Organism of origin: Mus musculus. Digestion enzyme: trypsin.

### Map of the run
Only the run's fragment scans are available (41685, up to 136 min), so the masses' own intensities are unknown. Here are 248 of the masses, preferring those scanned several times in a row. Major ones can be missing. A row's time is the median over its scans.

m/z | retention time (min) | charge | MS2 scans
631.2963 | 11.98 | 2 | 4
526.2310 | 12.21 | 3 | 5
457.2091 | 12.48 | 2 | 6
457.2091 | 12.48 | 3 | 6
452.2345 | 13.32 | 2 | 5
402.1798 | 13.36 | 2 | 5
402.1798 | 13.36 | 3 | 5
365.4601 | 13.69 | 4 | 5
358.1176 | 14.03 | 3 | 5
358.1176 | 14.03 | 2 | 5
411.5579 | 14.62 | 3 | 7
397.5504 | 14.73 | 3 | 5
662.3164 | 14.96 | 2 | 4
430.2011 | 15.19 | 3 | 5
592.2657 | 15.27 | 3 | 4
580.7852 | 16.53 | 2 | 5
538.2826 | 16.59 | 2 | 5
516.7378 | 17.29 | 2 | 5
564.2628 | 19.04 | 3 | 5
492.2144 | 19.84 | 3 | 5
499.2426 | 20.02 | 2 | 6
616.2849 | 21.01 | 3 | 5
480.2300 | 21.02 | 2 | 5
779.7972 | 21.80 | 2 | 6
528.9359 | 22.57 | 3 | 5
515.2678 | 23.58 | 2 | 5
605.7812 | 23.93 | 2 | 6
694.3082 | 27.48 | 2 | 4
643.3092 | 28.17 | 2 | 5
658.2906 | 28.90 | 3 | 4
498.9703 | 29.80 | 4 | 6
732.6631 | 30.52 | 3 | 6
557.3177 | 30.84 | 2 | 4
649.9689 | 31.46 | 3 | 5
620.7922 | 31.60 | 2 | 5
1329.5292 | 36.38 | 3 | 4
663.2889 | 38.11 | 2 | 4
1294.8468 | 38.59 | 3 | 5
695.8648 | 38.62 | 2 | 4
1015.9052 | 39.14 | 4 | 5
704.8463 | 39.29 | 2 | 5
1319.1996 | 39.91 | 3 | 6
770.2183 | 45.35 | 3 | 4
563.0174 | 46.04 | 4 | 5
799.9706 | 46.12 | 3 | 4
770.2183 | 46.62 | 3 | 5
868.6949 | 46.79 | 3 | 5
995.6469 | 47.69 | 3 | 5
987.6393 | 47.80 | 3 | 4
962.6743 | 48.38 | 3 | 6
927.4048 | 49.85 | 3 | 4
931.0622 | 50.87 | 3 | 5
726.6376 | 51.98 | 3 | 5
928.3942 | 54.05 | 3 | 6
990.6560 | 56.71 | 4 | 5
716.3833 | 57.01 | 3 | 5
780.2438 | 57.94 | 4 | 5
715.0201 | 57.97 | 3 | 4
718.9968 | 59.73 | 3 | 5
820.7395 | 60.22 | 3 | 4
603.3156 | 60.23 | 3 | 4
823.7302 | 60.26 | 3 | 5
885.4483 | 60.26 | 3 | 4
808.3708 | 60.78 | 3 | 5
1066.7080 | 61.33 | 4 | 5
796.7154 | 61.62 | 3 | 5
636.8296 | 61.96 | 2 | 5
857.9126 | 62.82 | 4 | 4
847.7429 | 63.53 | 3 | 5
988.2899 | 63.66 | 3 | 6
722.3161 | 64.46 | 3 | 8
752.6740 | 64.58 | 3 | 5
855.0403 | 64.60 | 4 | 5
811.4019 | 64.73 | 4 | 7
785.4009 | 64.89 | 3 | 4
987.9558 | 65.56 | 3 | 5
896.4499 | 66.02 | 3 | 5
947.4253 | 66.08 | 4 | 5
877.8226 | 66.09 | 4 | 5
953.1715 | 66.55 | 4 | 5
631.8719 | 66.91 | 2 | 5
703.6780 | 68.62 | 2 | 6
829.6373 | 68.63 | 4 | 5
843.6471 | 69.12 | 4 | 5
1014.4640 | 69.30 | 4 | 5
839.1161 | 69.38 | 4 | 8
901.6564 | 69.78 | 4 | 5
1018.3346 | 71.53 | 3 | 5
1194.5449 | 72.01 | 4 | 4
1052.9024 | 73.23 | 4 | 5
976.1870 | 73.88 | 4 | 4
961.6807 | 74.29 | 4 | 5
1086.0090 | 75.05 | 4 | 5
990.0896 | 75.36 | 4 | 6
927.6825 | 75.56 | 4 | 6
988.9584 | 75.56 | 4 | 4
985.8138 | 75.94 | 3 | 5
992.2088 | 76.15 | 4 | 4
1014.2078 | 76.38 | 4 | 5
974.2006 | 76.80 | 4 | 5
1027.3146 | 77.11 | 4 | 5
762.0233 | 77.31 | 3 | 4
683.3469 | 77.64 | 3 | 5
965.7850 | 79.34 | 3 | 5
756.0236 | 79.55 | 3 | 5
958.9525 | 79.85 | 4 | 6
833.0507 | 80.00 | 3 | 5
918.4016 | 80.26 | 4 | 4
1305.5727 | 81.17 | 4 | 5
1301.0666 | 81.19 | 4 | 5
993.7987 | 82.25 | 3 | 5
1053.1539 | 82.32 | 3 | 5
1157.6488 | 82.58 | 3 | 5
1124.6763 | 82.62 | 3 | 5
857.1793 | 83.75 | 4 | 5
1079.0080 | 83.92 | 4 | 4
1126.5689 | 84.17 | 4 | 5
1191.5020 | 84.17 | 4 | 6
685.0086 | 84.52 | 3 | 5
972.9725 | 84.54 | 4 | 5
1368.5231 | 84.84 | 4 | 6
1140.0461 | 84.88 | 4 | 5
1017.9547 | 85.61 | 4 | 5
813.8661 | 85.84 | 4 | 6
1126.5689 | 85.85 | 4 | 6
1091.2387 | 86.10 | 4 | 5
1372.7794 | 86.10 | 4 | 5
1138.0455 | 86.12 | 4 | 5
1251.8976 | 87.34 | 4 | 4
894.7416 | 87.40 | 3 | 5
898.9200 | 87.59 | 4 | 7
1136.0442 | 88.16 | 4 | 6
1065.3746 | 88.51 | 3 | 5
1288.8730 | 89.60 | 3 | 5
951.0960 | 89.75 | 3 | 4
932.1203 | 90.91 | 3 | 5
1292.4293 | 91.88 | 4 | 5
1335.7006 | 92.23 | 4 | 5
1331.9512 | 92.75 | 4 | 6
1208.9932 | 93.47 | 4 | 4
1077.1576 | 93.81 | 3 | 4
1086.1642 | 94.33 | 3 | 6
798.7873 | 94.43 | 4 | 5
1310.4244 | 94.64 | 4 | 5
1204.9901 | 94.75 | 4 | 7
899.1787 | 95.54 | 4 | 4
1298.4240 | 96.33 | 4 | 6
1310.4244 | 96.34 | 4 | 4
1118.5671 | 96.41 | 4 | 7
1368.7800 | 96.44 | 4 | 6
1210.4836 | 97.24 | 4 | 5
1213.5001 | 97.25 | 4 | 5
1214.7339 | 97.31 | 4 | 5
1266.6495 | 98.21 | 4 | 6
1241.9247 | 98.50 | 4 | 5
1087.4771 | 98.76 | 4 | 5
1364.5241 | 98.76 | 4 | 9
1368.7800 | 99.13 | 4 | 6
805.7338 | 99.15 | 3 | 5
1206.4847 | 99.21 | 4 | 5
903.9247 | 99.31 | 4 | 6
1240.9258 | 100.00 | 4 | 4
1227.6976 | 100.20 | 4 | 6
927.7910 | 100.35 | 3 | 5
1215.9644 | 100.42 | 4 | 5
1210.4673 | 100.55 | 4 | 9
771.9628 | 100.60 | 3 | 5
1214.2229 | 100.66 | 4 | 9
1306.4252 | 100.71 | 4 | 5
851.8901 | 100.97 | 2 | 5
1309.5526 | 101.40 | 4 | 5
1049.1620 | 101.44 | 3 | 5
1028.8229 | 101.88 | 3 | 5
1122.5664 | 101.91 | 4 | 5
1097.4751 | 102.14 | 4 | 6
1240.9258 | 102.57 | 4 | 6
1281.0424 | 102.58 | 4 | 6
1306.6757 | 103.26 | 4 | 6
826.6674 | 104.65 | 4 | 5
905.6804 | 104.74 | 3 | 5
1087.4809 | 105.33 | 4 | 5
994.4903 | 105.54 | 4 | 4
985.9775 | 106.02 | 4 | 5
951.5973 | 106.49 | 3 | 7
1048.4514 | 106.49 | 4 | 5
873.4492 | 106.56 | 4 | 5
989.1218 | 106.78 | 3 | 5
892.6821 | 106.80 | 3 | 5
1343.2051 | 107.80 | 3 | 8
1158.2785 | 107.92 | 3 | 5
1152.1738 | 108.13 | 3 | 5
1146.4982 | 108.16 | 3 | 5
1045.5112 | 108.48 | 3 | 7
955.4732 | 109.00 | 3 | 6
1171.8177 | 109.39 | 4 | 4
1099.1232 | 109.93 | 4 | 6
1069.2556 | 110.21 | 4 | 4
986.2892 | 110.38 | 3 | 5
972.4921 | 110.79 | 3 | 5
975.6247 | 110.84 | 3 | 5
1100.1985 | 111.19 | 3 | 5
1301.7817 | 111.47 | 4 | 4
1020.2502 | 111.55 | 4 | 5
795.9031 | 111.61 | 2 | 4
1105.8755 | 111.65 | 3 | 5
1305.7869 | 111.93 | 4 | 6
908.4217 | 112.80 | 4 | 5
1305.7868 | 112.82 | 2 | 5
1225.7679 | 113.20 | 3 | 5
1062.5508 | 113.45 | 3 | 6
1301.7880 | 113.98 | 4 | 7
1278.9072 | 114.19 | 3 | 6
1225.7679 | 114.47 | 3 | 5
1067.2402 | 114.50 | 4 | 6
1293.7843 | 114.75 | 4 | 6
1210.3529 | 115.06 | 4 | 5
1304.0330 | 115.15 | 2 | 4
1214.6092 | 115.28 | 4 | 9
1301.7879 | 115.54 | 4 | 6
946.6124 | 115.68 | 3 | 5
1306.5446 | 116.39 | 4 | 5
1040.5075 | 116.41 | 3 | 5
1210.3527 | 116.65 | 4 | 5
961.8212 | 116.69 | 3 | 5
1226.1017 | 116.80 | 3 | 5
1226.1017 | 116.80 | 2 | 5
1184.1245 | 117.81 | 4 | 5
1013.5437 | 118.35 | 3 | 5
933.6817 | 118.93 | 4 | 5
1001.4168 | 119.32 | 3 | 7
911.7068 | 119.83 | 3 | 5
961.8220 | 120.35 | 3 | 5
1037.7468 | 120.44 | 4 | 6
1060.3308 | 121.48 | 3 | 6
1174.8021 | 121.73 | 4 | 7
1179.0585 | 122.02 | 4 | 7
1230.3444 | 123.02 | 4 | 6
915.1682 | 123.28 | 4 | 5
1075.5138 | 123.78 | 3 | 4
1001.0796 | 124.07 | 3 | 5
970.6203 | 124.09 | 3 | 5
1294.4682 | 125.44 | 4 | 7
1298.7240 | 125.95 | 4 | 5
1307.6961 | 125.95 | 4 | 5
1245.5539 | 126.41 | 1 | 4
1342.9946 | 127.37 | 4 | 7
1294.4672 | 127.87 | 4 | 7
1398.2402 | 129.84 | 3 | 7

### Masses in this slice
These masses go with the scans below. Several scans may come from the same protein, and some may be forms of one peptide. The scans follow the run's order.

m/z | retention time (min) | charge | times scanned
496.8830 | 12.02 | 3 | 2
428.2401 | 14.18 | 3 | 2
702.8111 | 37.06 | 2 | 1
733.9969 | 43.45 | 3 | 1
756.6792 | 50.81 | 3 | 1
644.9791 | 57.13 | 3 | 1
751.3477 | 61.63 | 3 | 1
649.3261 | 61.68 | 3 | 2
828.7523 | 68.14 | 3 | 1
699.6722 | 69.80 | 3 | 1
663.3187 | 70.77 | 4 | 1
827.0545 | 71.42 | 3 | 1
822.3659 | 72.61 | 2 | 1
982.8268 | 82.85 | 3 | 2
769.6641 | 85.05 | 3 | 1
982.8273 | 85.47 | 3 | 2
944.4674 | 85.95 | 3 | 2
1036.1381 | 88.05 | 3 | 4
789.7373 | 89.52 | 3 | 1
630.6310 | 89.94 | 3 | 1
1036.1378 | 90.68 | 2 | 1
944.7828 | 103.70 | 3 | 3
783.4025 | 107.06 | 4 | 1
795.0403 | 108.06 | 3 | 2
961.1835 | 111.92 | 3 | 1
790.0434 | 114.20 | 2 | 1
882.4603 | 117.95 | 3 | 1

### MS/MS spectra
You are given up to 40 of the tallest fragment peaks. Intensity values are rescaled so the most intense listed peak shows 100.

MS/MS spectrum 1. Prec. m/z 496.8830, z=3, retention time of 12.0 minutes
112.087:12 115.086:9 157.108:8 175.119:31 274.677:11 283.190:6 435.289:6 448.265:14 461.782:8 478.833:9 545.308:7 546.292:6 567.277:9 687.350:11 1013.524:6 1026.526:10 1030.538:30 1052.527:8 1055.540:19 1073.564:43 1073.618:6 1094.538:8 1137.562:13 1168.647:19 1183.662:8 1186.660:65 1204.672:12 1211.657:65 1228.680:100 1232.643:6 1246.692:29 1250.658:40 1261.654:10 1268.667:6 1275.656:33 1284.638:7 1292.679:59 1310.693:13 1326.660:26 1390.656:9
Best match: (+304.21)-SRS(+79.97)M(+15.99)S(+79.97)RER
Certainty: long shot, 10%
Other candidates: (+304.21)-S(+79.97)RSM(+15.99)S(+79.97)RER (long shot, 5%); (+304.21)-S(+79.97)RS(+79.97)M(+15.99)SRER (long shot, 5%)
Annotated peaks under the best match:
R-NH3 immonium 112.087
y1-H2O 157.108
y1 175.119
b2 2+ 274.677
a3 687.350

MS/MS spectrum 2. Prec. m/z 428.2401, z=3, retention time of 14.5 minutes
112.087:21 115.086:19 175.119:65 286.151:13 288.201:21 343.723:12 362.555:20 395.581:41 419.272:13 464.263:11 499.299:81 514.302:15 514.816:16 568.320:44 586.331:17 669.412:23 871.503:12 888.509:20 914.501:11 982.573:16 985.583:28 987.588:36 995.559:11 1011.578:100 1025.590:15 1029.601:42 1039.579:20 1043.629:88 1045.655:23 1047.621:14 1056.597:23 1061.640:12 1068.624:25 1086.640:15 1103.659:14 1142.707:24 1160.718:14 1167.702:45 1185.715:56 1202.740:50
Best match: (+304.21)-RRS(+79.97)PVQR
Certainty: near certain, 99%
Other candidates: none
Annotated peaks:
R-NH3 immonium 112.087
y1 175.119
y2-NH3 286.151
b3-H3PO4 2+ 343.723
precursor-H3PO4 3+ 395.581
y4 499.299
y5-H3PO4 568.320

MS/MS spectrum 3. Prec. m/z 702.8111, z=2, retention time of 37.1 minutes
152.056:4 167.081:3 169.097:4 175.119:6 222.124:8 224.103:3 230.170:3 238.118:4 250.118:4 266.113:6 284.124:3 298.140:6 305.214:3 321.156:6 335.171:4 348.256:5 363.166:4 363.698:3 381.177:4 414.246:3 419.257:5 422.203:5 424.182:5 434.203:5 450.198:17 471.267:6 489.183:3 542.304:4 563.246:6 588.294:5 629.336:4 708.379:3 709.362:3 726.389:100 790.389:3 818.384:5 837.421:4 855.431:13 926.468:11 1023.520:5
Best match: (+42.01)-ATS(+79.97)PAEPSAGPAAR
Certainty: very likely, 85%
Other candidates: (+42.01)-AT(+79.97)SPAEPSAGPAAR (long shot, 15%)
Annotated peaks under the best match:
int. PA 169.097
y1 175.119
b3-H3PO4 284.124
int. PAE 298.140
y8 2+ 363.698
b4-H3PO4 381.177
y4 414.246
y5 471.267
y6 542.304
y7 629.336
y8-H2O 708.379
y8-NH3 709.362
y8 726.389
y9-H2O 837.421
y9 855.431
y10 926.468
y11 1023.520

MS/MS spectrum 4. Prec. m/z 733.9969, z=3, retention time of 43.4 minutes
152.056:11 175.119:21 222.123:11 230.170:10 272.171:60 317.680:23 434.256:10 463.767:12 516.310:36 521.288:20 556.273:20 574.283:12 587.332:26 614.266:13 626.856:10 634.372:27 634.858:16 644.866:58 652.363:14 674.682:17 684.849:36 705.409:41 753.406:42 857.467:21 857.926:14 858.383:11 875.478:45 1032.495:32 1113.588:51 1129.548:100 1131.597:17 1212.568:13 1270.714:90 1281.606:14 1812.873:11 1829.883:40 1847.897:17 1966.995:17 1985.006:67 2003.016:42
Best match: (+304.21)-ESLAST(+79.97)PPGEDHRS(+79.97)PR
Certainty: very likely, 90%
Other candidates: (+304.21)-ESLAS(+79.97)TPPGEDHRS(+79.97)PR (long shot, 10%)
Annotated peaks under the best match:
y1 175.119
y2 272.171
y5-H3PO4 2+ 317.680
b1 434.256
b2 521.288
y10 2+ 614.266
b3 634.372
b4 705.409
b6-H3PO4 875.478
y9-H3PO4 1032.495
y10-H3PO4 1129.548

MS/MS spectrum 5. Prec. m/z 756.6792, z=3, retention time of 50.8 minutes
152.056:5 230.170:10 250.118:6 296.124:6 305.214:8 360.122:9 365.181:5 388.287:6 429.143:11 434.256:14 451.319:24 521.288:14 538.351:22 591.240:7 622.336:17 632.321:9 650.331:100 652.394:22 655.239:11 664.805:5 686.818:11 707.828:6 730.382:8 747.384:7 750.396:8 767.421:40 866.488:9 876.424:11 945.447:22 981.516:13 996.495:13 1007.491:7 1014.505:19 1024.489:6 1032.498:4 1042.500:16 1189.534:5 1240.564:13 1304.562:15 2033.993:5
Best match: (+304.21)-ESEPES(+79.97)PM(+15.99)DVDNSK(+304.21)
Certainty: near certain, 99%
Other candidates: none
Annotated peaks:
intact tag 305.214
int. PM(+15.99)D 360.122
b1 434.256
y1 451.319
b2 521.288
y2 538.351
a3 622.336
b3-H2O 632.321
b3 650.331
y3 652.394
b4 747.384
y4-NH3 750.396
y4 767.421
y5 866.488
b5 876.424
b6-H3PO4 945.447
y6 981.516
b7-H3PO4 1042.500
b8-H3PO4 1189.534
b9-H3PO4 1304.562

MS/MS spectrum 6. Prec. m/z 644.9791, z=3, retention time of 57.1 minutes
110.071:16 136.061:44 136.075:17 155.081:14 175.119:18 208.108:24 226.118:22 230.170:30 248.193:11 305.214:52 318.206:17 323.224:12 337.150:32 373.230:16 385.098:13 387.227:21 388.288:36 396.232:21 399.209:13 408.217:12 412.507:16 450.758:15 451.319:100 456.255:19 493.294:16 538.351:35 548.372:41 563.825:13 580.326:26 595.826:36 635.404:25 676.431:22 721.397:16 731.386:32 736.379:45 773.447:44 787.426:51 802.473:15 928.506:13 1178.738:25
Best match: (+304.21)-TSSSS(+79.97)PLSS(+79.97)PSK(+304.21)
Certainty: likely, 65%
Other candidates: (+304.21)-TSSSS(+79.97)PLS(+79.97)SPSK(+304.21) (long shot, 15%); (+304.21)-TSSS(+79.97)SPLSS(+79.97)PSK(+304.21) (long shot, 15%)
Annotated peaks under the best match:
intact tag 305.214
y3 2+ 318.206
y5-H3PO4 2+ 396.232
y1 451.319
b2 493.294
y2 538.351
b3 580.326
y3 635.404
b5-H3PO4 736.379

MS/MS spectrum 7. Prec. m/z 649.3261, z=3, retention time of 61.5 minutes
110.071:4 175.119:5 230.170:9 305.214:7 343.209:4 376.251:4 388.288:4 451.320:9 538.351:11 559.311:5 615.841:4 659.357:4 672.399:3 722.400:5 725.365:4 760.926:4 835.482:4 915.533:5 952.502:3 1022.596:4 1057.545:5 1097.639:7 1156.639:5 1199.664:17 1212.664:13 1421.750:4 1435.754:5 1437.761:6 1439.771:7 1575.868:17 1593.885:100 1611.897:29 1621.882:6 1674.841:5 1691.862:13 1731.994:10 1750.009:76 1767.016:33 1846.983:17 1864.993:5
Best match: (+304.21)-ANS(+79.97)ISRLS(+79.97)DSK(+304.21)
Certainty: likely, 70%
Other candidates: (+304.21)-ANS(+79.97)ISRLSDS(+79.97)K(+304.21) (long shot, 15%); (+304.21)-ANSIS(+79.97)RLS(+79.97)DSK(+304.21) (long shot, 5%)
Annotated peaks under the best match:
intact tag 305.214
b1 376.251
y1 451.320
y2 538.351
b3-H3PO4 559.311
b4-H3PO4 672.399
y4-H3PO4 722.400
y5-H3PO4 835.482
b6-H3PO4 915.533

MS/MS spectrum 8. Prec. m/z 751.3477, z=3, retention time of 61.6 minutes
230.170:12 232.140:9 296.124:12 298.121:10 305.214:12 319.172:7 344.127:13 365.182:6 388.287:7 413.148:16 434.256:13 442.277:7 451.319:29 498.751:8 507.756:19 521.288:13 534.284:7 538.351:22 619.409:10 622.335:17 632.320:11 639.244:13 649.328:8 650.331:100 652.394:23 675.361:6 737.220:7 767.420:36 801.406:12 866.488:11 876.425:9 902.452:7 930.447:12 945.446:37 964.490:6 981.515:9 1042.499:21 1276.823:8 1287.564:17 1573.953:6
Against scan 5, this peptide measures about 15.99 Da lighter. Recurring here: that scan's b3, b5, y1, y2, y3, y4, y5 and y6.
Best match: (+304.21)-ESEPES(+79.97)PMDVDNSK(+304.21)
Certainty: near certain, 99%
Other candidates: none
Annotated peaks:
intact tag 305.214
int. PMD 344.127
b1 434.256
y1 451.319
b2 521.288
y2 538.351
a3 622.335
b3-H2O 632.320
b3 650.331
y3 652.394
int. PES(+79.97)PMD 737.220
y4 767.420
y5 866.488
b5 876.425
b6-H3PO4 945.446
y6-NH3 964.490
y6 981.515
b7-H3PO4 1042.499

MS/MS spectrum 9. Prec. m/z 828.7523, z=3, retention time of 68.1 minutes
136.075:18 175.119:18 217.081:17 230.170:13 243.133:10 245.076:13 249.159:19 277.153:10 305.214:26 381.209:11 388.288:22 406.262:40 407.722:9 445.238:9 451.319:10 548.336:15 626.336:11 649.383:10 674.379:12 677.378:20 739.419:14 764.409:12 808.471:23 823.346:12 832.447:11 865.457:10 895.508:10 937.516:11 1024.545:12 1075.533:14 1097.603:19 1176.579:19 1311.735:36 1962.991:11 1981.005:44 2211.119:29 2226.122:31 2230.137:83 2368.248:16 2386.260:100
Best match: (+304.21)-TPGNSAGADTLTTGVIS(+79.97)PERR
Certainty: near certain, 98%
Other candidates: none
Annotated peaks:
y1 175.119
intact tag 305.214
b1 406.262
y5-H3PO4 626.336
b4 674.379
y6-H3PO4 739.419
b6 832.447
y8-H3PO4 895.508
b9 1075.533
y10-H3PO4 1097.603
b10 1176.579
y12-H3PO4 1311.735
y20-H3PO4 1981.005

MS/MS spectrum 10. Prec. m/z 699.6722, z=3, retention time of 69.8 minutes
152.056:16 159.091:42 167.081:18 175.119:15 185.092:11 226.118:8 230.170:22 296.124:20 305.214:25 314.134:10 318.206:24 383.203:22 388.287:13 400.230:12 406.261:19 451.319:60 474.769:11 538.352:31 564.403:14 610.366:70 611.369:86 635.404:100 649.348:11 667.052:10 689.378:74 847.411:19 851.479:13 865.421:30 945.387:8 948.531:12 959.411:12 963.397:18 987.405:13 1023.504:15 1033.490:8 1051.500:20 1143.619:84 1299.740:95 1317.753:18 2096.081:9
Best match: (+304.21)-TSS(+79.97)SSEWPSEPSK(+304.21)
Certainty: long shot, 35%
Other candidates: (+304.21)-TS(+79.97)SSSEWPSEPSK(+304.21) (long shot, 35%); (+304.21)-TSSS(+79.97)SEWPSEPSK(+304.21) (long shot, 25%)
Annotated peaks under the best match:
W immonium 159.091
int. PSE-H2O 296.124
intact tag 305.214
int. PSE 314.134
y3 2+ 318.206
b1 406.261
y1 451.319
y6 2+ 474.769
y2 538.352
y3 635.404
b4-H3PO4 649.348
y5 851.479
b6-H3PO4 865.421
b6-H2O 945.387
y6 948.531
b6 963.397
b7-H3PO4 1051.500

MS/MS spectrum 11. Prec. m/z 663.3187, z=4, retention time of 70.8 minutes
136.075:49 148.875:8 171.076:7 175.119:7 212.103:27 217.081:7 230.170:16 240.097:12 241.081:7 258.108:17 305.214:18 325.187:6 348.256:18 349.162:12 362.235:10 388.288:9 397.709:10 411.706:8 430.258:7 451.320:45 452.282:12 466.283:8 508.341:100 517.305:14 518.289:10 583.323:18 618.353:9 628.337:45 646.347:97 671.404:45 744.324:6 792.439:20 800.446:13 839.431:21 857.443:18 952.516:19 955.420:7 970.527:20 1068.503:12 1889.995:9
Best match: (+304.21)-GSS(+79.97)QPNLSTSYSEQEYGK(+304.21)
Certainty: toss-up, 60%
Other candidates: (+304.21)-GS(+79.97)SQPNLSTSYSEQEYGK(+304.21) (long shot, 35%)
Annotated peaks under the best match:
Y immonium 136.075
int. PN 212.103
int. SE 217.081
int. EQ-H2O 240.097
int. EQ 258.108
intact tag 305.214
int. PNL 325.187
b1 362.235
y1 451.320
y2 508.341
b3-H3PO4 518.289
b4-H3PO4 646.347
y3 671.404
b4 744.324
y4 800.446
b6-H3PO4 857.443
b6 955.420
b7-H3PO4 970.527
b7 1068.503

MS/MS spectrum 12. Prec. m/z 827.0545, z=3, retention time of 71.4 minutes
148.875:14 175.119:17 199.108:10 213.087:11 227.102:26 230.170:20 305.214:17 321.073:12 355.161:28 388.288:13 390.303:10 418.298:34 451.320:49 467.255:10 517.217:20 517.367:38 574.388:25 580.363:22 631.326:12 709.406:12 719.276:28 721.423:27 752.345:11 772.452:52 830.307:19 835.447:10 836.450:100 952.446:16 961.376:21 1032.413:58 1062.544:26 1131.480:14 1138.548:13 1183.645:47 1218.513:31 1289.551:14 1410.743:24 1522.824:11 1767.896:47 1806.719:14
Best match: (+304.21)-LVGM(+15.99)DPEQASVANQSDY(+79.97)VR
Certainty: near certain, 99%
Other candidates: none
Annotated peaks:
y1 175.119
int. PE-CO 199.108
int. DP 213.087
int. PE 227.102
intact tag 305.214
int. PEQ 355.161
a1 390.303
b1 418.298
y3 517.217
b2 517.367
b3 574.388
y5 719.276
b4 721.423
b5-CH4SO 772.452
y6-NH3 830.307
b5 836.450
y7 961.376
y8 1032.413
b7 1062.544
y9 1131.480
y10 1218.513
y11 1289.551

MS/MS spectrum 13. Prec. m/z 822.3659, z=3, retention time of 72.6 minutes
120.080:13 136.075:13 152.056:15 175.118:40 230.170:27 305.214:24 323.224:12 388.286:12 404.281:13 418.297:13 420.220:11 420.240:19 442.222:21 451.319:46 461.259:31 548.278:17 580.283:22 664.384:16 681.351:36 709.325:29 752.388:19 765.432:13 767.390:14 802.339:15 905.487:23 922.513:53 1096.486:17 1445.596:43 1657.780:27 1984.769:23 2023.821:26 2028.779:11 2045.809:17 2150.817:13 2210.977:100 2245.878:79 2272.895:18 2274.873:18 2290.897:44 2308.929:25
Best match: (+304.21)-RFPTDY(+79.97)ASTSEDEFGSNR as its M+2 isotope
Certainty: toss-up, 40%
Other candidates: (+304.21)-RFPTDYASTS(+79.97)EDEFGSNR as its M+2 isotope (long shot, 10%); (+304.21)-RFPTDYAS(+79.97)TSEDEFGSNR as its M+2 isotope (long shot, 5%)
Annotated peaks under the best match:
F immonium 120.080
Y immonium 136.075
y1 175.118
intact tag 305.214
b5 2+ 461.259
y5 580.283
y6 709.325
y17-H2O 1984.769

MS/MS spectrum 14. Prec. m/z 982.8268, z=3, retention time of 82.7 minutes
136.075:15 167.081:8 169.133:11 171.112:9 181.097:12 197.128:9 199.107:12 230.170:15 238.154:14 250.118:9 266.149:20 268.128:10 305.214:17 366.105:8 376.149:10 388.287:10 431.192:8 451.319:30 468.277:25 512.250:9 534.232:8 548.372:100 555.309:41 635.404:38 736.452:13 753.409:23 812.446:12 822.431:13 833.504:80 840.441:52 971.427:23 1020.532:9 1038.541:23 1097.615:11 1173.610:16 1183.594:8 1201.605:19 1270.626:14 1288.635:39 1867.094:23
Best match: (+304.21)-YSPTSPTYSPTS(+79.97)PVYTPTSPK(+304.21)
Certainty: very likely, 85%
Other candidates: (+304.21)-YSPTSPTYSPT(+79.97)SPVYTPTSPK(+304.21) (long shot, 10%)
Annotated peaks under the best match:
Y immonium 136.075
int. PV-CO 169.133
int. PT-CO 171.112
int. PT-H2O 181.097
int. PV 197.128
int. PT 199.107
intact tag 305.214
int. PTS(+79.97) 366.105
y1 451.319
b1 468.277
y2 548.372
b2 555.309
y3 635.404
y4 736.452
b4 753.409
a5 812.446
b5-H2O 822.431
y5 833.504
b5 840.441
b7-H2O 1020.532
b7 1038.541
y7 1097.615
a8 1173.610
b8-H2O 1183.594
b8 1201.605
b9-H2O 1270.626
b9 1288.635

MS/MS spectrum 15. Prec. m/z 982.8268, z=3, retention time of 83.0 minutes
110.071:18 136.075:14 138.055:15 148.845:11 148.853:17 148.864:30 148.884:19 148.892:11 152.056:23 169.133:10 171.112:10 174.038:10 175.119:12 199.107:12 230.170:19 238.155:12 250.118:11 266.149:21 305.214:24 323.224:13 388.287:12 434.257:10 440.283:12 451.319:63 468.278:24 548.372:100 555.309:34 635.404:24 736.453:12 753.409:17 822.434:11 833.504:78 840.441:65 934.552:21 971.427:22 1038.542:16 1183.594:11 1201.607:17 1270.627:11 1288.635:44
Same precursor as scan 14 and at about the same time. Recurring here: scan 14's b7, b8, b9, y1, y2, y3, y4 and y5.
Best match: (+304.21)-YSPTSPTYSPTS(+79.97)PVYTPTSPK(+304.21)
Certainty: very likely, 85%
Other candidates: (+304.21)-YSPTSPTYSPT(+79.97)SPVYTPTSPK(+304.21) (long shot, 10%)
Annotated peaks under the best match:
Y immonium 136.075
int. PT-CO 171.112
int. PT 199.107
intact tag 305.214
a1 440.283
y1 451.319
b1 468.278
y2 548.372
b2 555.309
y3 635.404
y4 736.453
b4 753.409
b5-H2O 822.434
y5 833.504
b5 840.441
y6 934.552
b7 1038.542
b8-H2O 1183.594
b8 1201.607
b9-H2O 1270.627
b9 1288.635

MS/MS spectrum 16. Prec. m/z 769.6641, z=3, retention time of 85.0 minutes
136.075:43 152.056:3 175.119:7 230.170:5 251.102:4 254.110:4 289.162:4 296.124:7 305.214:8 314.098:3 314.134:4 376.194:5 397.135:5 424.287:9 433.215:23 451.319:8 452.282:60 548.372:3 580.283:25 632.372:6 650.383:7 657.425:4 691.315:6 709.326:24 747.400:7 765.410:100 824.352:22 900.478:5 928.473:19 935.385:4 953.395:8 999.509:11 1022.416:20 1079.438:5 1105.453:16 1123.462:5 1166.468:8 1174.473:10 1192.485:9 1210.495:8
Best match: (+304.21)-FPTDYASTS(+79.97)EDEFGSNR
Certainty: very likely, 90%
Other candidates: none
Annotated peaks:
Y immonium 136.075
y1 175.119
y2 289.162
int. PTD-H2O 296.124
intact tag 305.214
int. PTD 314.134
y3 376.194
a1 424.287
y4 433.215
b1 452.282
y5 580.283
b3-H2O 632.372
b3 650.383
y6-H2O 691.315
y6 709.326
b4-H2O 747.400
b4 765.410
y7 824.352
a5 900.478
b5 928.473
y8-H2O 935.385
y8 953.395
b6 999.509
y9-H3PO4 1022.416
y10-H3PO4 1123.462
y11-H3PO4 1210.495

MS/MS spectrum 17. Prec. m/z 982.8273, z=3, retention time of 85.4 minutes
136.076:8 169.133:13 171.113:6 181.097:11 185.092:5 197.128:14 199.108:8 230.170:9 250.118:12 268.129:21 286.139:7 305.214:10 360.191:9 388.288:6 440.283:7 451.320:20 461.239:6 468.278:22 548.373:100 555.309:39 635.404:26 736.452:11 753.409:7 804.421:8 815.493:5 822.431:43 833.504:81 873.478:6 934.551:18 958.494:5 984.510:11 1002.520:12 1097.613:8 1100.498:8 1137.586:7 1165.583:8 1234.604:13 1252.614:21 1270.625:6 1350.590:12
Same precursor as scan 14, but 3 min later. A modification may sit on another residue here, which would move the fragments between the two sites. The peaks in common include scan 14's b2, b4, y1, y2, y3, y4, y5 and y7.
Best match: (+304.21)-YSPTS(+79.97)PTYSPTSPVYTPTSPK(+304.21)
Certainty: near certain, 98%
Other candidates: none
Annotated peaks:
Y immonium 136.076
int. PV-CO 169.133
int. PT-CO 171.113
int. PT-H2O 181.097
int. SP 185.092
int. PV 197.128
int. PT 199.108
int. SPT-H2O 268.129
int. SPT 286.139
intact tag 305.214
int. PVY 360.191
a1 440.283
y1 451.320
int. PVYT 461.239
b1 468.278
y2 548.373
b2 555.309
y3 635.404
y4 736.452
b4 753.409
y5-H2O 815.493
b5-H3PO4 822.431
y5 833.504
y6 934.551
y7 1097.613
b7-H2O 1100.498
b9-H3PO4 1270.625
b9-H2O 1350.590

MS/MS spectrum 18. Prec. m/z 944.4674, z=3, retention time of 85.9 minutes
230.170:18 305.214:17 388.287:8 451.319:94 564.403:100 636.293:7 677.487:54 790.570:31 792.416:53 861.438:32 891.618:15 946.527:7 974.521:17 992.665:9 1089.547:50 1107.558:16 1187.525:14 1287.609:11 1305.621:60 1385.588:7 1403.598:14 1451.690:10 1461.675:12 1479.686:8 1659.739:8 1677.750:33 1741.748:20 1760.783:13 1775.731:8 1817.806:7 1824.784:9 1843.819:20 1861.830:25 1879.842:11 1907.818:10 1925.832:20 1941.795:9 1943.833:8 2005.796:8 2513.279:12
Best match: (+304.21)-ERSDS(+79.97)LDTDSSM(+15.99)DTTLILK(+304.21)
Certainty: likely, 75%
Other candidates: (+304.21)-ERSDSLDT(+79.97)DSSM(+15.99)DTTLILK(+304.21) (long shot, 15%)
Annotated peaks under the best match:
intact tag 305.214
y1 451.319
y2 564.403
y3 677.487
y4 790.570
b4 792.416
b5-H3PO4 861.438
y5 891.618
b6-H3PO4 974.521
y6 992.665
b7-H3PO4 1089.547
b7 1187.525
b9-H3PO4 1305.621
b9-H2O 1385.588
b9 1403.598
b11-H3PO4 1479.686
b13-H3PO4 1741.748
b13-CH4SO 1775.731
b15-H3PO4 1943.833

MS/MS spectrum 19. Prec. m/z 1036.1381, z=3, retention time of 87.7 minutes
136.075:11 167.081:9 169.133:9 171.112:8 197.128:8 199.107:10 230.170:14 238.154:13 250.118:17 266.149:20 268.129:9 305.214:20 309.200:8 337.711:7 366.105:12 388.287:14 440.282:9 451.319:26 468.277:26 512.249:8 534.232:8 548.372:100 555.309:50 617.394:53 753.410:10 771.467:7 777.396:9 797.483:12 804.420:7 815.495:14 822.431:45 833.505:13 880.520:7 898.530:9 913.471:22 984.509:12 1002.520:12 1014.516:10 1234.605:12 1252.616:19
Best match: (+304.21)-YSPTSPT(+79.97)YS(+79.97)PTSPVYTPTS(+79.97)PK(+304.21)
Certainty: toss-up, 45%
Other candidates: (+304.21)-YSPTSPTY(+79.97)S(+79.97)PTSPVYTPTS(+79.97)PK(+304.21) (long shot, 35%); (+304.21)-YSPTSPT(+79.97)Y(+79.97)SPTSPVYTPTS(+79.97)PK(+304.21) (long shot, 5%)
Annotated peaks under the best match:
Y immonium 136.075
int. PV-CO 169.133
int. PT-CO 171.112
int. PV 197.128
int. PT 199.107
intact tag 305.214
y3-H3PO4 2+ 309.200
int. SPT(+79.97) 366.105
a1 440.282
y1 451.319
b1 468.277
y2 548.372
b2 555.309
y3-H3PO4 617.394
b4 753.410
y5-H3PO4 815.495
b5-H2O 822.431
y5 913.471
y6 1014.516

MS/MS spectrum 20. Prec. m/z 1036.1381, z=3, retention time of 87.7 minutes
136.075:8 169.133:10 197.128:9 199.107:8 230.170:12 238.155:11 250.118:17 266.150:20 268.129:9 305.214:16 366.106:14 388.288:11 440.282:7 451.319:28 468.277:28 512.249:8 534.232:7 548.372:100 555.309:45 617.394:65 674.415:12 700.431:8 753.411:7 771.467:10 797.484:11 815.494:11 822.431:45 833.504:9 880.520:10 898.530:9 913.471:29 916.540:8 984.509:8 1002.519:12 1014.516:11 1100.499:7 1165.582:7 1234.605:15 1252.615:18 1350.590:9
Against scan 17, the neutral mass is about 159.93 Da heavier. The peaks in common include scan 17's b1, b2, b4, y1 and y2.
Best match: (+304.21)-YSPTS(+79.97)PT(+79.97)YSPTSPVYTPT(+79.97)SPK(+304.21)
Certainty: likely, 70%
Other candidates: (+304.21)-YSPTS(+79.97)PTYSPT(+79.97)SPVYTPT(+79.97)SPK(+304.21) (long shot, 10%); (+304.21)-YSPTSPT(+79.97)YSPT(+79.97)SPVYTPTS(+79.97)PK(+304.21) (long shot, 10%)
Annotated peaks under the best match:
Y immonium 136.075
int. PV-CO 169.133
int. PV 197.128
int. PT 199.107
intact tag 305.214
int. PTS(+79.97) 366.106
a1 440.282
y1 451.319
b1 468.277
y2 548.372
b2 555.309
y3-H2O 617.394
b4 753.411
y5-H3PO4 815.494
b5-H3PO4 822.431
y5 913.471
y6-H3PO4 916.540
y6 1014.516
b7-H3PO4 1100.499
b9-H3PO4 1350.590

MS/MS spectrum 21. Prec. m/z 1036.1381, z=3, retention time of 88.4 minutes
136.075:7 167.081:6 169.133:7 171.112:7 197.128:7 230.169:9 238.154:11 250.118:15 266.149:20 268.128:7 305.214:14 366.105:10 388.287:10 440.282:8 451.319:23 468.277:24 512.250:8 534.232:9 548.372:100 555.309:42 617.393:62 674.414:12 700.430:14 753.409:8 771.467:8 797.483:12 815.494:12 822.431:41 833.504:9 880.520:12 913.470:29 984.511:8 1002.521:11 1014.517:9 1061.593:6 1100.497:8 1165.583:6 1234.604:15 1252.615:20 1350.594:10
Best match: (+304.21)-YSPTS(+79.97)PTYS(+79.97)PTSPVYTPT(+79.97)SPK(+304.21)
Certainty: toss-up, 40%
Other candidates: (+304.21)-YSPTSPT(+79.97)YS(+79.97)PTSPVYTPTS(+79.97)PK(+304.21) (toss-up, 40%); (+304.21)-YSPTS(+79.97)PT(+79.97)YSPTSPVYTPT(+79.97)SPK(+304.21) (long shot, 10%)
Annotated peaks under the best match:
Y immonium 136.075
int. PV-CO 169.133
int. PV 197.128
intact tag 305.214
int. PTS(+79.97) 366.105
a1 440.282
y1 451.319
b1 468.277
y2 548.372
b2 555.309
y3-H2O 617.393
b4 753.409
y5-H3PO4 815.494
b5-H3PO4 822.431
y5 913.470
y6 1014.517
b7-H2O 1100.497
b9-H3PO4 1350.594

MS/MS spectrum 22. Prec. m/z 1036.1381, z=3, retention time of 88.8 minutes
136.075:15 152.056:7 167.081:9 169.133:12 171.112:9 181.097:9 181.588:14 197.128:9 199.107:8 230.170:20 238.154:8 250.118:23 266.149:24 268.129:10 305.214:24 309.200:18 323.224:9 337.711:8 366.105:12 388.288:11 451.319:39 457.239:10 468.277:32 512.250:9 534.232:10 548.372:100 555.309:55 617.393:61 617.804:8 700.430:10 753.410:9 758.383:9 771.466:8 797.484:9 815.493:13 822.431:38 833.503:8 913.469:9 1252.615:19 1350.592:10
Relative to scan 17, the neutral mass is about 159.93 Da heavier. The peaks in common include scan 17's b1, b2, b4, y1 and y2.
Best match: (+304.21)-YSPTSPT(+79.97)Y(+79.97)SPTSPVYTPTS(+79.97)PK(+304.21)
Certainty: likely, 80%
Other candidates: none
Annotated peaks:
Y immonium 136.075
int. PV-CO 169.133
int. PT-CO 171.112
int. PT-H2O 181.097
int. PV 197.128
int. PT 199.107
intact tag 305.214
y3-H3PO4 2+ 309.200
int. SPT(+79.97) 366.105
y1 451.319
y5 2+ 457.239
b1 468.277
y2 548.372
b2 555.309
y3-H3PO4 617.393
b4 753.410
y5-H3PO4 815.493
b5-H2O 822.431
y5 913.469
b9-H3PO4 1350.592

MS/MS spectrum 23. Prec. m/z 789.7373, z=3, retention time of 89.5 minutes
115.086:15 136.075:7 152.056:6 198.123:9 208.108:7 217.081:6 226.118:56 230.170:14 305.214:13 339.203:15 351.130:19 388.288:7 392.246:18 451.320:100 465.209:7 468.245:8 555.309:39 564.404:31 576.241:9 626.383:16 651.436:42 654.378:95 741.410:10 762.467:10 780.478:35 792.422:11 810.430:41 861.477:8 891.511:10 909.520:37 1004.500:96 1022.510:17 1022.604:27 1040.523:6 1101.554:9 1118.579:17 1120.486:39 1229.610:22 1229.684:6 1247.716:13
Best match: (+304.21)-SYVSS(+79.97)PDPQLEESLK(+304.21)
Certainty: near certain, 98%
Other candidates: none
Annotated peaks:
Y immonium 136.075
int. PQ-CO 198.123
int. ES 217.081
int. PQ 226.118
intact tag 305.214
int. PQL 339.203
b1 392.246
y1 451.320
int. PQLE 468.245
b2 555.309
y2 564.404
a3 626.383
y3 651.436
b3 654.378
b4 741.410
y4-H2O 762.467
y4 780.478
b5-H3PO4 810.430
y5-H2O 891.511
y5 909.520
b7-H3PO4 1022.510
y6 1022.604
b7 1120.486
y8 1247.716

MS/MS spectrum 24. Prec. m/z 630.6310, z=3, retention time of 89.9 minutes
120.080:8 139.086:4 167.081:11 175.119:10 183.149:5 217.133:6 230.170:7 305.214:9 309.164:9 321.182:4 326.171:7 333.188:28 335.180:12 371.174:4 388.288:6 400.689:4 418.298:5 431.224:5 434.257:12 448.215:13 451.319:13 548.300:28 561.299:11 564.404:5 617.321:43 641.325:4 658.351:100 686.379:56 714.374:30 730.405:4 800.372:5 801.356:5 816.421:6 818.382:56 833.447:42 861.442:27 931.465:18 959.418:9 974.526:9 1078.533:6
Best match: (+304.21)-ENS(+79.97)PFLC(+57.02)PLDASR
Certainty: near certain, 99%
Other candidates: none
Annotated peaks:
F immonium 120.080
y1 175.119
intact tag 305.214
int. PLD 326.171
y3 333.188
int. LC(+57.02)P 371.174
y7-H2O 2+ 400.689
b1 434.257
y4 448.215
b2 548.300
y5 561.299
b3-H3PO4 617.321
y6-NH3 641.325
y6 658.351
b4-H3PO4 714.374
y7-H2O 800.372
y7-NH3 801.356
y7 818.382
b5-H3PO4 861.442
y8 931.465
b5 959.418
b6-H3PO4 974.526
y9 1078.533

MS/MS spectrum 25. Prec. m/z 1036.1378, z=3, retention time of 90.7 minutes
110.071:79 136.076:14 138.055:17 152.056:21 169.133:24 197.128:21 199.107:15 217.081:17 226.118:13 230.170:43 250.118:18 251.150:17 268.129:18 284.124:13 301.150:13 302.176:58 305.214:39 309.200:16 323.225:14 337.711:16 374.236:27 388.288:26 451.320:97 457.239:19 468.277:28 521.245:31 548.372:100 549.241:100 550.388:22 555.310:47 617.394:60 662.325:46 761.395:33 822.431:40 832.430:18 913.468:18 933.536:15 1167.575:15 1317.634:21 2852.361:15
Against scan 17, the neutral mass is about 159.93 Da heavier. Recurring here: that scan's b1, b2, y1 and y2.
Best match: (+304.21)-YSPTSPT(+79.97)Y(+79.97)SPTSPVYTPTS(+79.97)PK(+304.21)
Certainty: likely, 80%
Other candidates: none
Annotated peaks:
Y immonium 136.076
intact tag 305.214
y3-H3PO4 2+ 309.200
y1 451.320
y5 2+ 457.239
b1 468.277
y2 548.372
b2 555.310
y3-H3PO4 617.394
b5-H2O 822.431
y5 913.468

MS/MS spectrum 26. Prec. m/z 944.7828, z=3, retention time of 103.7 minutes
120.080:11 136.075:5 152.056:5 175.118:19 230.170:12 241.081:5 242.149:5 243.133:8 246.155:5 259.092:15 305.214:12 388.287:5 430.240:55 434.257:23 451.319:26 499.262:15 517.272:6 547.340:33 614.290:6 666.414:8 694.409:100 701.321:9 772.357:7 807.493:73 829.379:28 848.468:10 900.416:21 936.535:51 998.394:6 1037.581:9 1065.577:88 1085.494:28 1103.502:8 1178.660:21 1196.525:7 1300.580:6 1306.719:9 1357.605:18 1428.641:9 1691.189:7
Best match: (+304.21)-ELFIEEIQAGSQGQAGASDS(+79.97)PSAR
Certainty: very likely, 95%
Other candidates: none
Annotated peaks:
F immonium 120.080
y1 175.118
int. EE-H2O 241.081
int. IQ 242.149
int. IE 243.133
y2 246.155
int. EE 259.092
intact tag 305.214
y4 430.240
b1 434.257
y5-H3PO4 499.262
b2 547.340
y6-H3PO4 614.290
a3 666.414
b3 694.409
y7-H3PO4 701.321
y8-H3PO4 772.357
b4 807.493
y9-H3PO4 829.379
y10-H3PO4 900.416
b5 936.535
y10 998.394
a6 1037.581
b6 1065.577
y12-H3PO4 1085.494
b7 1178.660
y14-H3PO4 1300.580
b8 1306.719
y15-H3PO4 1357.605
y16-H3PO4 1428.641

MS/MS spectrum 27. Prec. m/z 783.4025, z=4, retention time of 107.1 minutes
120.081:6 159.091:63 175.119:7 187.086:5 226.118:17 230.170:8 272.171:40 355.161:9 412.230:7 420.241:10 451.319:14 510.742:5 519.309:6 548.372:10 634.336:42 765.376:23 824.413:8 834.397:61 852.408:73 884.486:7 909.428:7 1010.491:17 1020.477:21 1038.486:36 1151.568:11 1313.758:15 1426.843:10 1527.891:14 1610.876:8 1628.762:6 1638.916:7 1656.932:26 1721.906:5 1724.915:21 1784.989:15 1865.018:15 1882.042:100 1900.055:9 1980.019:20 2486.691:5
Best match: (+304.21)-DVDMSWIPQETLNQINK(+304.21)AS(+79.97)PR
Certainty: near certain, 99%
Other candidates: none
Annotated peaks:
W immonium 159.091
y1 175.119
int. PQ 226.118
y2 272.171
int. PQE 355.161
y4-H3PO4 412.230
b1 420.241
b2 519.309
b3 634.336
b4 765.376
a5 824.413
b5-H2O 834.397
b5 852.408
a6 1010.491
b6-H2O 1020.477
b6 1038.486
b7 1151.568
y9-H3PO4 1313.758
y10-H3PO4 1426.843
y11-H3PO4 1527.891
y12-H3PO4 1656.932
y13-H3PO4 1784.989
y14-H3PO4 1882.042
y14 1980.019

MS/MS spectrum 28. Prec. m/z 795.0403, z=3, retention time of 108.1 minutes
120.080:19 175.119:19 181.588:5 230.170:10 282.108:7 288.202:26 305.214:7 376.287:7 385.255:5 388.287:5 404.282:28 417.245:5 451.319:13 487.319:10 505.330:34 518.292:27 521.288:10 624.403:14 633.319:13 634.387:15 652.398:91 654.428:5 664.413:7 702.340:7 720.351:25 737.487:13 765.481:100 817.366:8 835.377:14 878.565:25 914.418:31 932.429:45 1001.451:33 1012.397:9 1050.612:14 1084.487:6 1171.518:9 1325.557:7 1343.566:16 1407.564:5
Best match: (+304.21)-VTFLIGDSM(+15.99)S(+79.97)PDSDTELR
Certainty: very likely, 95%
Other candidates: none
Annotated peaks:
F immonium 120.080
y1 175.119
y2 288.202
intact tag 305.214
a1 376.287
b1 404.282
y3 417.245
b2-H2O 487.319
b2 505.330
y4 518.292
a3 624.403
y5 633.319
b3-H2O 634.387
b3 652.398
y6-H2O 702.340
y6 720.351
a4 737.487
b4 765.481
y7-H2O 817.366
y7 835.377
b5 878.565
y8-H2O 914.418
y8 932.429
y9-H3PO4 1001.451
b7 1050.612
y13-H3PO4 1407.564

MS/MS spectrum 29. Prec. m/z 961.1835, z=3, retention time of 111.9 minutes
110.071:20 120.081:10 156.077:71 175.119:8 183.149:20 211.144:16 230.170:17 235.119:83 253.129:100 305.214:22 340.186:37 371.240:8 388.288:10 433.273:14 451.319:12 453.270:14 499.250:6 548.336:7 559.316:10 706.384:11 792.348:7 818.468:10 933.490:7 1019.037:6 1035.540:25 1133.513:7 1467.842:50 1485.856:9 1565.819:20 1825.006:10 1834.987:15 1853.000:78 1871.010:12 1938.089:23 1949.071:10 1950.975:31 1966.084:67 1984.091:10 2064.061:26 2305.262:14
Best match: (+304.21)-QGS(+79.97)FTIDK(+304.21)PSSNIPIELIPH
Certainty: very likely, 85%
Other candidates: (+304.21)-QGSFT(+79.97)IDK(+304.21)PSSNIPIELIPH (long shot, 10%)
Annotated peaks under the best match:
H immonium 110.071
F immonium 120.081
y1 156.077
int. IP-CO 183.149
int. IP 211.144
y2-H2O 235.119
y2 253.129
intact tag 305.214
int. PIE 340.186
b1 433.273
int. IPIE 453.270
int. PSSNI 499.250
int. DK(+304.21) 548.336
b3-H3PO4 559.316
b4-H3PO4 706.384
y7 818.468
b7-H3PO4 1035.540
b7 1133.513
b8-H3PO4 1467.842
b8 1565.819
b12-H3PO4 1853.000
b12 1950.975
b13-H3PO4 1966.084
b13 2064.061
b16-H3PO4 2305.262

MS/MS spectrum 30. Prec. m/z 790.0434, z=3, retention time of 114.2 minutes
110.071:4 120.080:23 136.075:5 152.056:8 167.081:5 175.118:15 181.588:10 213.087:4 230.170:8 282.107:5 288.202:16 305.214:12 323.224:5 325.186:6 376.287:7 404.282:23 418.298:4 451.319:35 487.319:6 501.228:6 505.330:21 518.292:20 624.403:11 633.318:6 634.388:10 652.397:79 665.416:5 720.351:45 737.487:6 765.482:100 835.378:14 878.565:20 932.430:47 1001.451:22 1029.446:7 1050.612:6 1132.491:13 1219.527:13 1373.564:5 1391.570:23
Best match: (+304.21)-VTFLIGDSMS(+79.97)PDSDTELR as its M+1 isotope
Certainty: near certain, 99%
Other candidates: none
Annotated peaks:
F immonium 120.080
y1 175.118
int. PD 213.087
y2 288.202
intact tag 305.214
a1 376.287
b1 404.282
b2-H2O 487.319
y9-H3PO4 2+ 501.228
b2 505.330
y4 518.292
a3 624.403
y5 633.318
b3-H2O 634.388
b3 652.397
y6 720.351
a4 737.487
b4 765.482
y7 835.378
b5 878.565
y8 932.430
y9-H3PO4 1001.451
b7 1050.612
y10-H3PO4 1132.491
y11-H3PO4 1219.527
y13-H3PO4 1391.570

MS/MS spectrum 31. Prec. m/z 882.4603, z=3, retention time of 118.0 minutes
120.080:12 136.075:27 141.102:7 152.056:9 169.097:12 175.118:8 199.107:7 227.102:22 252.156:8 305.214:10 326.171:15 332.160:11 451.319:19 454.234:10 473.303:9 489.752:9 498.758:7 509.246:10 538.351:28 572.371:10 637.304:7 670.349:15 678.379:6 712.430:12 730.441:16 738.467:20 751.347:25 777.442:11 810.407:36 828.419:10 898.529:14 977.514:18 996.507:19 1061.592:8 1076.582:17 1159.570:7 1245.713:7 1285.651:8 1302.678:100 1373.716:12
Best match: (+304.21)-S(+79.97)VVGTPAYLAPEVLLNQGYNR
Certainty: near certain, 99%
Other candidates: none
Annotated peaks:
Y immonium 136.075
int. PA-CO 141.102
int. PA 169.097
y1 175.118
int. TP 199.107
int. PE 227.102
intact tag 305.214
int. PEV 326.171
int. PAY 332.160
b2-H3PO4 473.303
y4 509.246
b3-H3PO4 572.371
y5 637.304
b3 670.349
b5-H3PO4 730.441
y6 751.347
b5-H2O 810.407
b5 828.419
b7-H3PO4 898.529
y8 977.514
b7 996.507
b8-H3PO4 1061.592
y9 1076.582
b8 1159.570
b10-H3PO4 1245.713
y11-NH3 1285.651
y11 1302.678
y12 1373.716

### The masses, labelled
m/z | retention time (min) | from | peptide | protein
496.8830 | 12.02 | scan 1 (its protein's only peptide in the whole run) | (+304.21)-SRS(+79.97)M(+15.99)S(+79.97)RER (only a guess) | Luc7l2, if the peptide is right (rests on one peptide)
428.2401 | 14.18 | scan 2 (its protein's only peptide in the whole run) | (+304.21)-RRS(+79.97)PVQR | Stk35 (rests on one peptide)
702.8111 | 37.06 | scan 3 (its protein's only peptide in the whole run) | (+42.01)-ATS(+79.97)PAEPSAGPAAR (site uncertain) | Six5 (rests on one peptide)
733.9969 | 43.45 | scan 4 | (+304.21)-ESLAST(+79.97)PPGEDHRS(+79.97)PR (site uncertain) | Tiam2
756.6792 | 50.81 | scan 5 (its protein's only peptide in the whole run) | (+304.21)-ESEPES(+79.97)PM(+15.99)DVDNSK(+304.21) | Parg (rests on one peptide)
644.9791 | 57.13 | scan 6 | (+304.21)-TSSSS(+79.97)PLSS(+79.97)PSK(+304.21) (site uncertain) | Tex2
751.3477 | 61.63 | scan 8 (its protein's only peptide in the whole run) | (+304.21)-ESEPES(+79.97)PMDVDNSK(+304.21) | Parg (rests on one peptide)
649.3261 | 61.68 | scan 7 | (+304.21)-ANS(+79.97)ISRLS(+79.97)DSK(+304.21) (site uncertain) | Cep170
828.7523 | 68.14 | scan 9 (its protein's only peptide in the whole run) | (+304.21)-TPGNSAGADTLTTGVIS(+79.97)PERR | Melk (rests on one peptide)
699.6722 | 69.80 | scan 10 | (+304.21)-TSS(+79.97)SSEWPSEPSK(+304.21) (site uncertain) | Tiam2
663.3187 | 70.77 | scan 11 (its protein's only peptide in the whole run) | (+304.21)-GSS(+79.97)QPNLSTSYSEQEYGK(+304.21) (site uncertain) | Epn2 (rests on one peptide)
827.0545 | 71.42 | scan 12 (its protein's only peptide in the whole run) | (+304.21)-LVGM(+15.99)DPEQASVANQSDY(+79.97)VR | Zdhhc20 (rests on one peptide)
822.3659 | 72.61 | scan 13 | (+304.21)-RFPTDY(+79.97)ASTSEDEFGSNR as its M+2 isotope (only a guess) | Cep170, if the peptide is right
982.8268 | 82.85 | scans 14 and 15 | (+304.21)-YSPTSPTYSPTS(+79.97)PVYTPTSPK(+304.21) (site uncertain) | Polr2a
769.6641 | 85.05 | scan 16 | (+304.21)-FPTDYASTS(+79.97)EDEFGSNR | Cep170
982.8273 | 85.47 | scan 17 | (+304.21)-YSPTS(+79.97)PTYSPTSPVYTPTSPK(+304.21) | Polr2a
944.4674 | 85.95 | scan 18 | (+304.21)-ERSDS(+79.97)LDTDSSM(+15.99)DTTLILK(+304.21) (site uncertain) | Cep170
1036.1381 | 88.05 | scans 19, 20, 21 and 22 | (+304.21)-YSPTSPT(+79.97)Y(+79.97)SPTSPVYTPTS(+79.97)PK(+304.21) (uncertain) | Polr2a, if the peptide is right
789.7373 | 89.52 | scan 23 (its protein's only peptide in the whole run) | (+304.21)-SYVSS(+79.97)PDPQLEESLK(+304.21) | Zc3h12c (rests on one peptide)
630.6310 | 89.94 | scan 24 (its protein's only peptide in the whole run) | (+304.21)-ENS(+79.97)PFLC(+57.02)PLDASR | Slc12a4 (rests on one peptide)
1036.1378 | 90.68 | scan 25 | (+304.21)-YSPTSPT(+79.97)Y(+79.97)SPTSPVYTPTS(+79.97)PK(+304.21) (uncertain) | Polr2a, if the peptide is right
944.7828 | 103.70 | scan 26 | (+304.21)-ELFIEEIQAGSQGQAGASDS(+79.97)PSAR | Cux1
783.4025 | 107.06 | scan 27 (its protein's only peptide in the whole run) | (+304.21)-DVDMSWIPQETLNQINK(+304.21)AS(+79.97)PR | Ssr1 (rests on one peptide)
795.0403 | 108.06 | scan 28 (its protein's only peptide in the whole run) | (+304.21)-VTFLIGDSM(+15.99)S(+79.97)PDSDTELR | Fnip1 (rests on one peptide)
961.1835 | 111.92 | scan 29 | (+304.21)-QGS(+79.97)FTIDK(+304.21)PSSNIPIELIPH (site uncertain) | Cep170
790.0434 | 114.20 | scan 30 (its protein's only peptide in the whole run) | (+304.21)-VTFLIGDSMS(+79.97)PDSDTELR as its M+1 isotope | Fnip1 (rests on one peptide)
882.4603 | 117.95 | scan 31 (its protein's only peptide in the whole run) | (+304.21)-S(+79.97)VVGTPAYLAPEVLLNQGYNR | Prkd2 (rests on one peptide)

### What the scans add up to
- Scans 4 and 10: 2 peptides of Rho guanine nucleotide exchange factor TIAM2 (Tiam2, Q6ZPF3). These scans cover residues 142-157 and 1521-1533 of its 1715 residues.
- Scans 7, 16, 18 and 29: 4 peptides of Centrosomal protein of 170 kDa (Cep170, Q6A065). These scans cover residues 827-846, 868-886, 1193-1203 and 1223-1239 of its 1588 residues. Scan 13 may belong here too.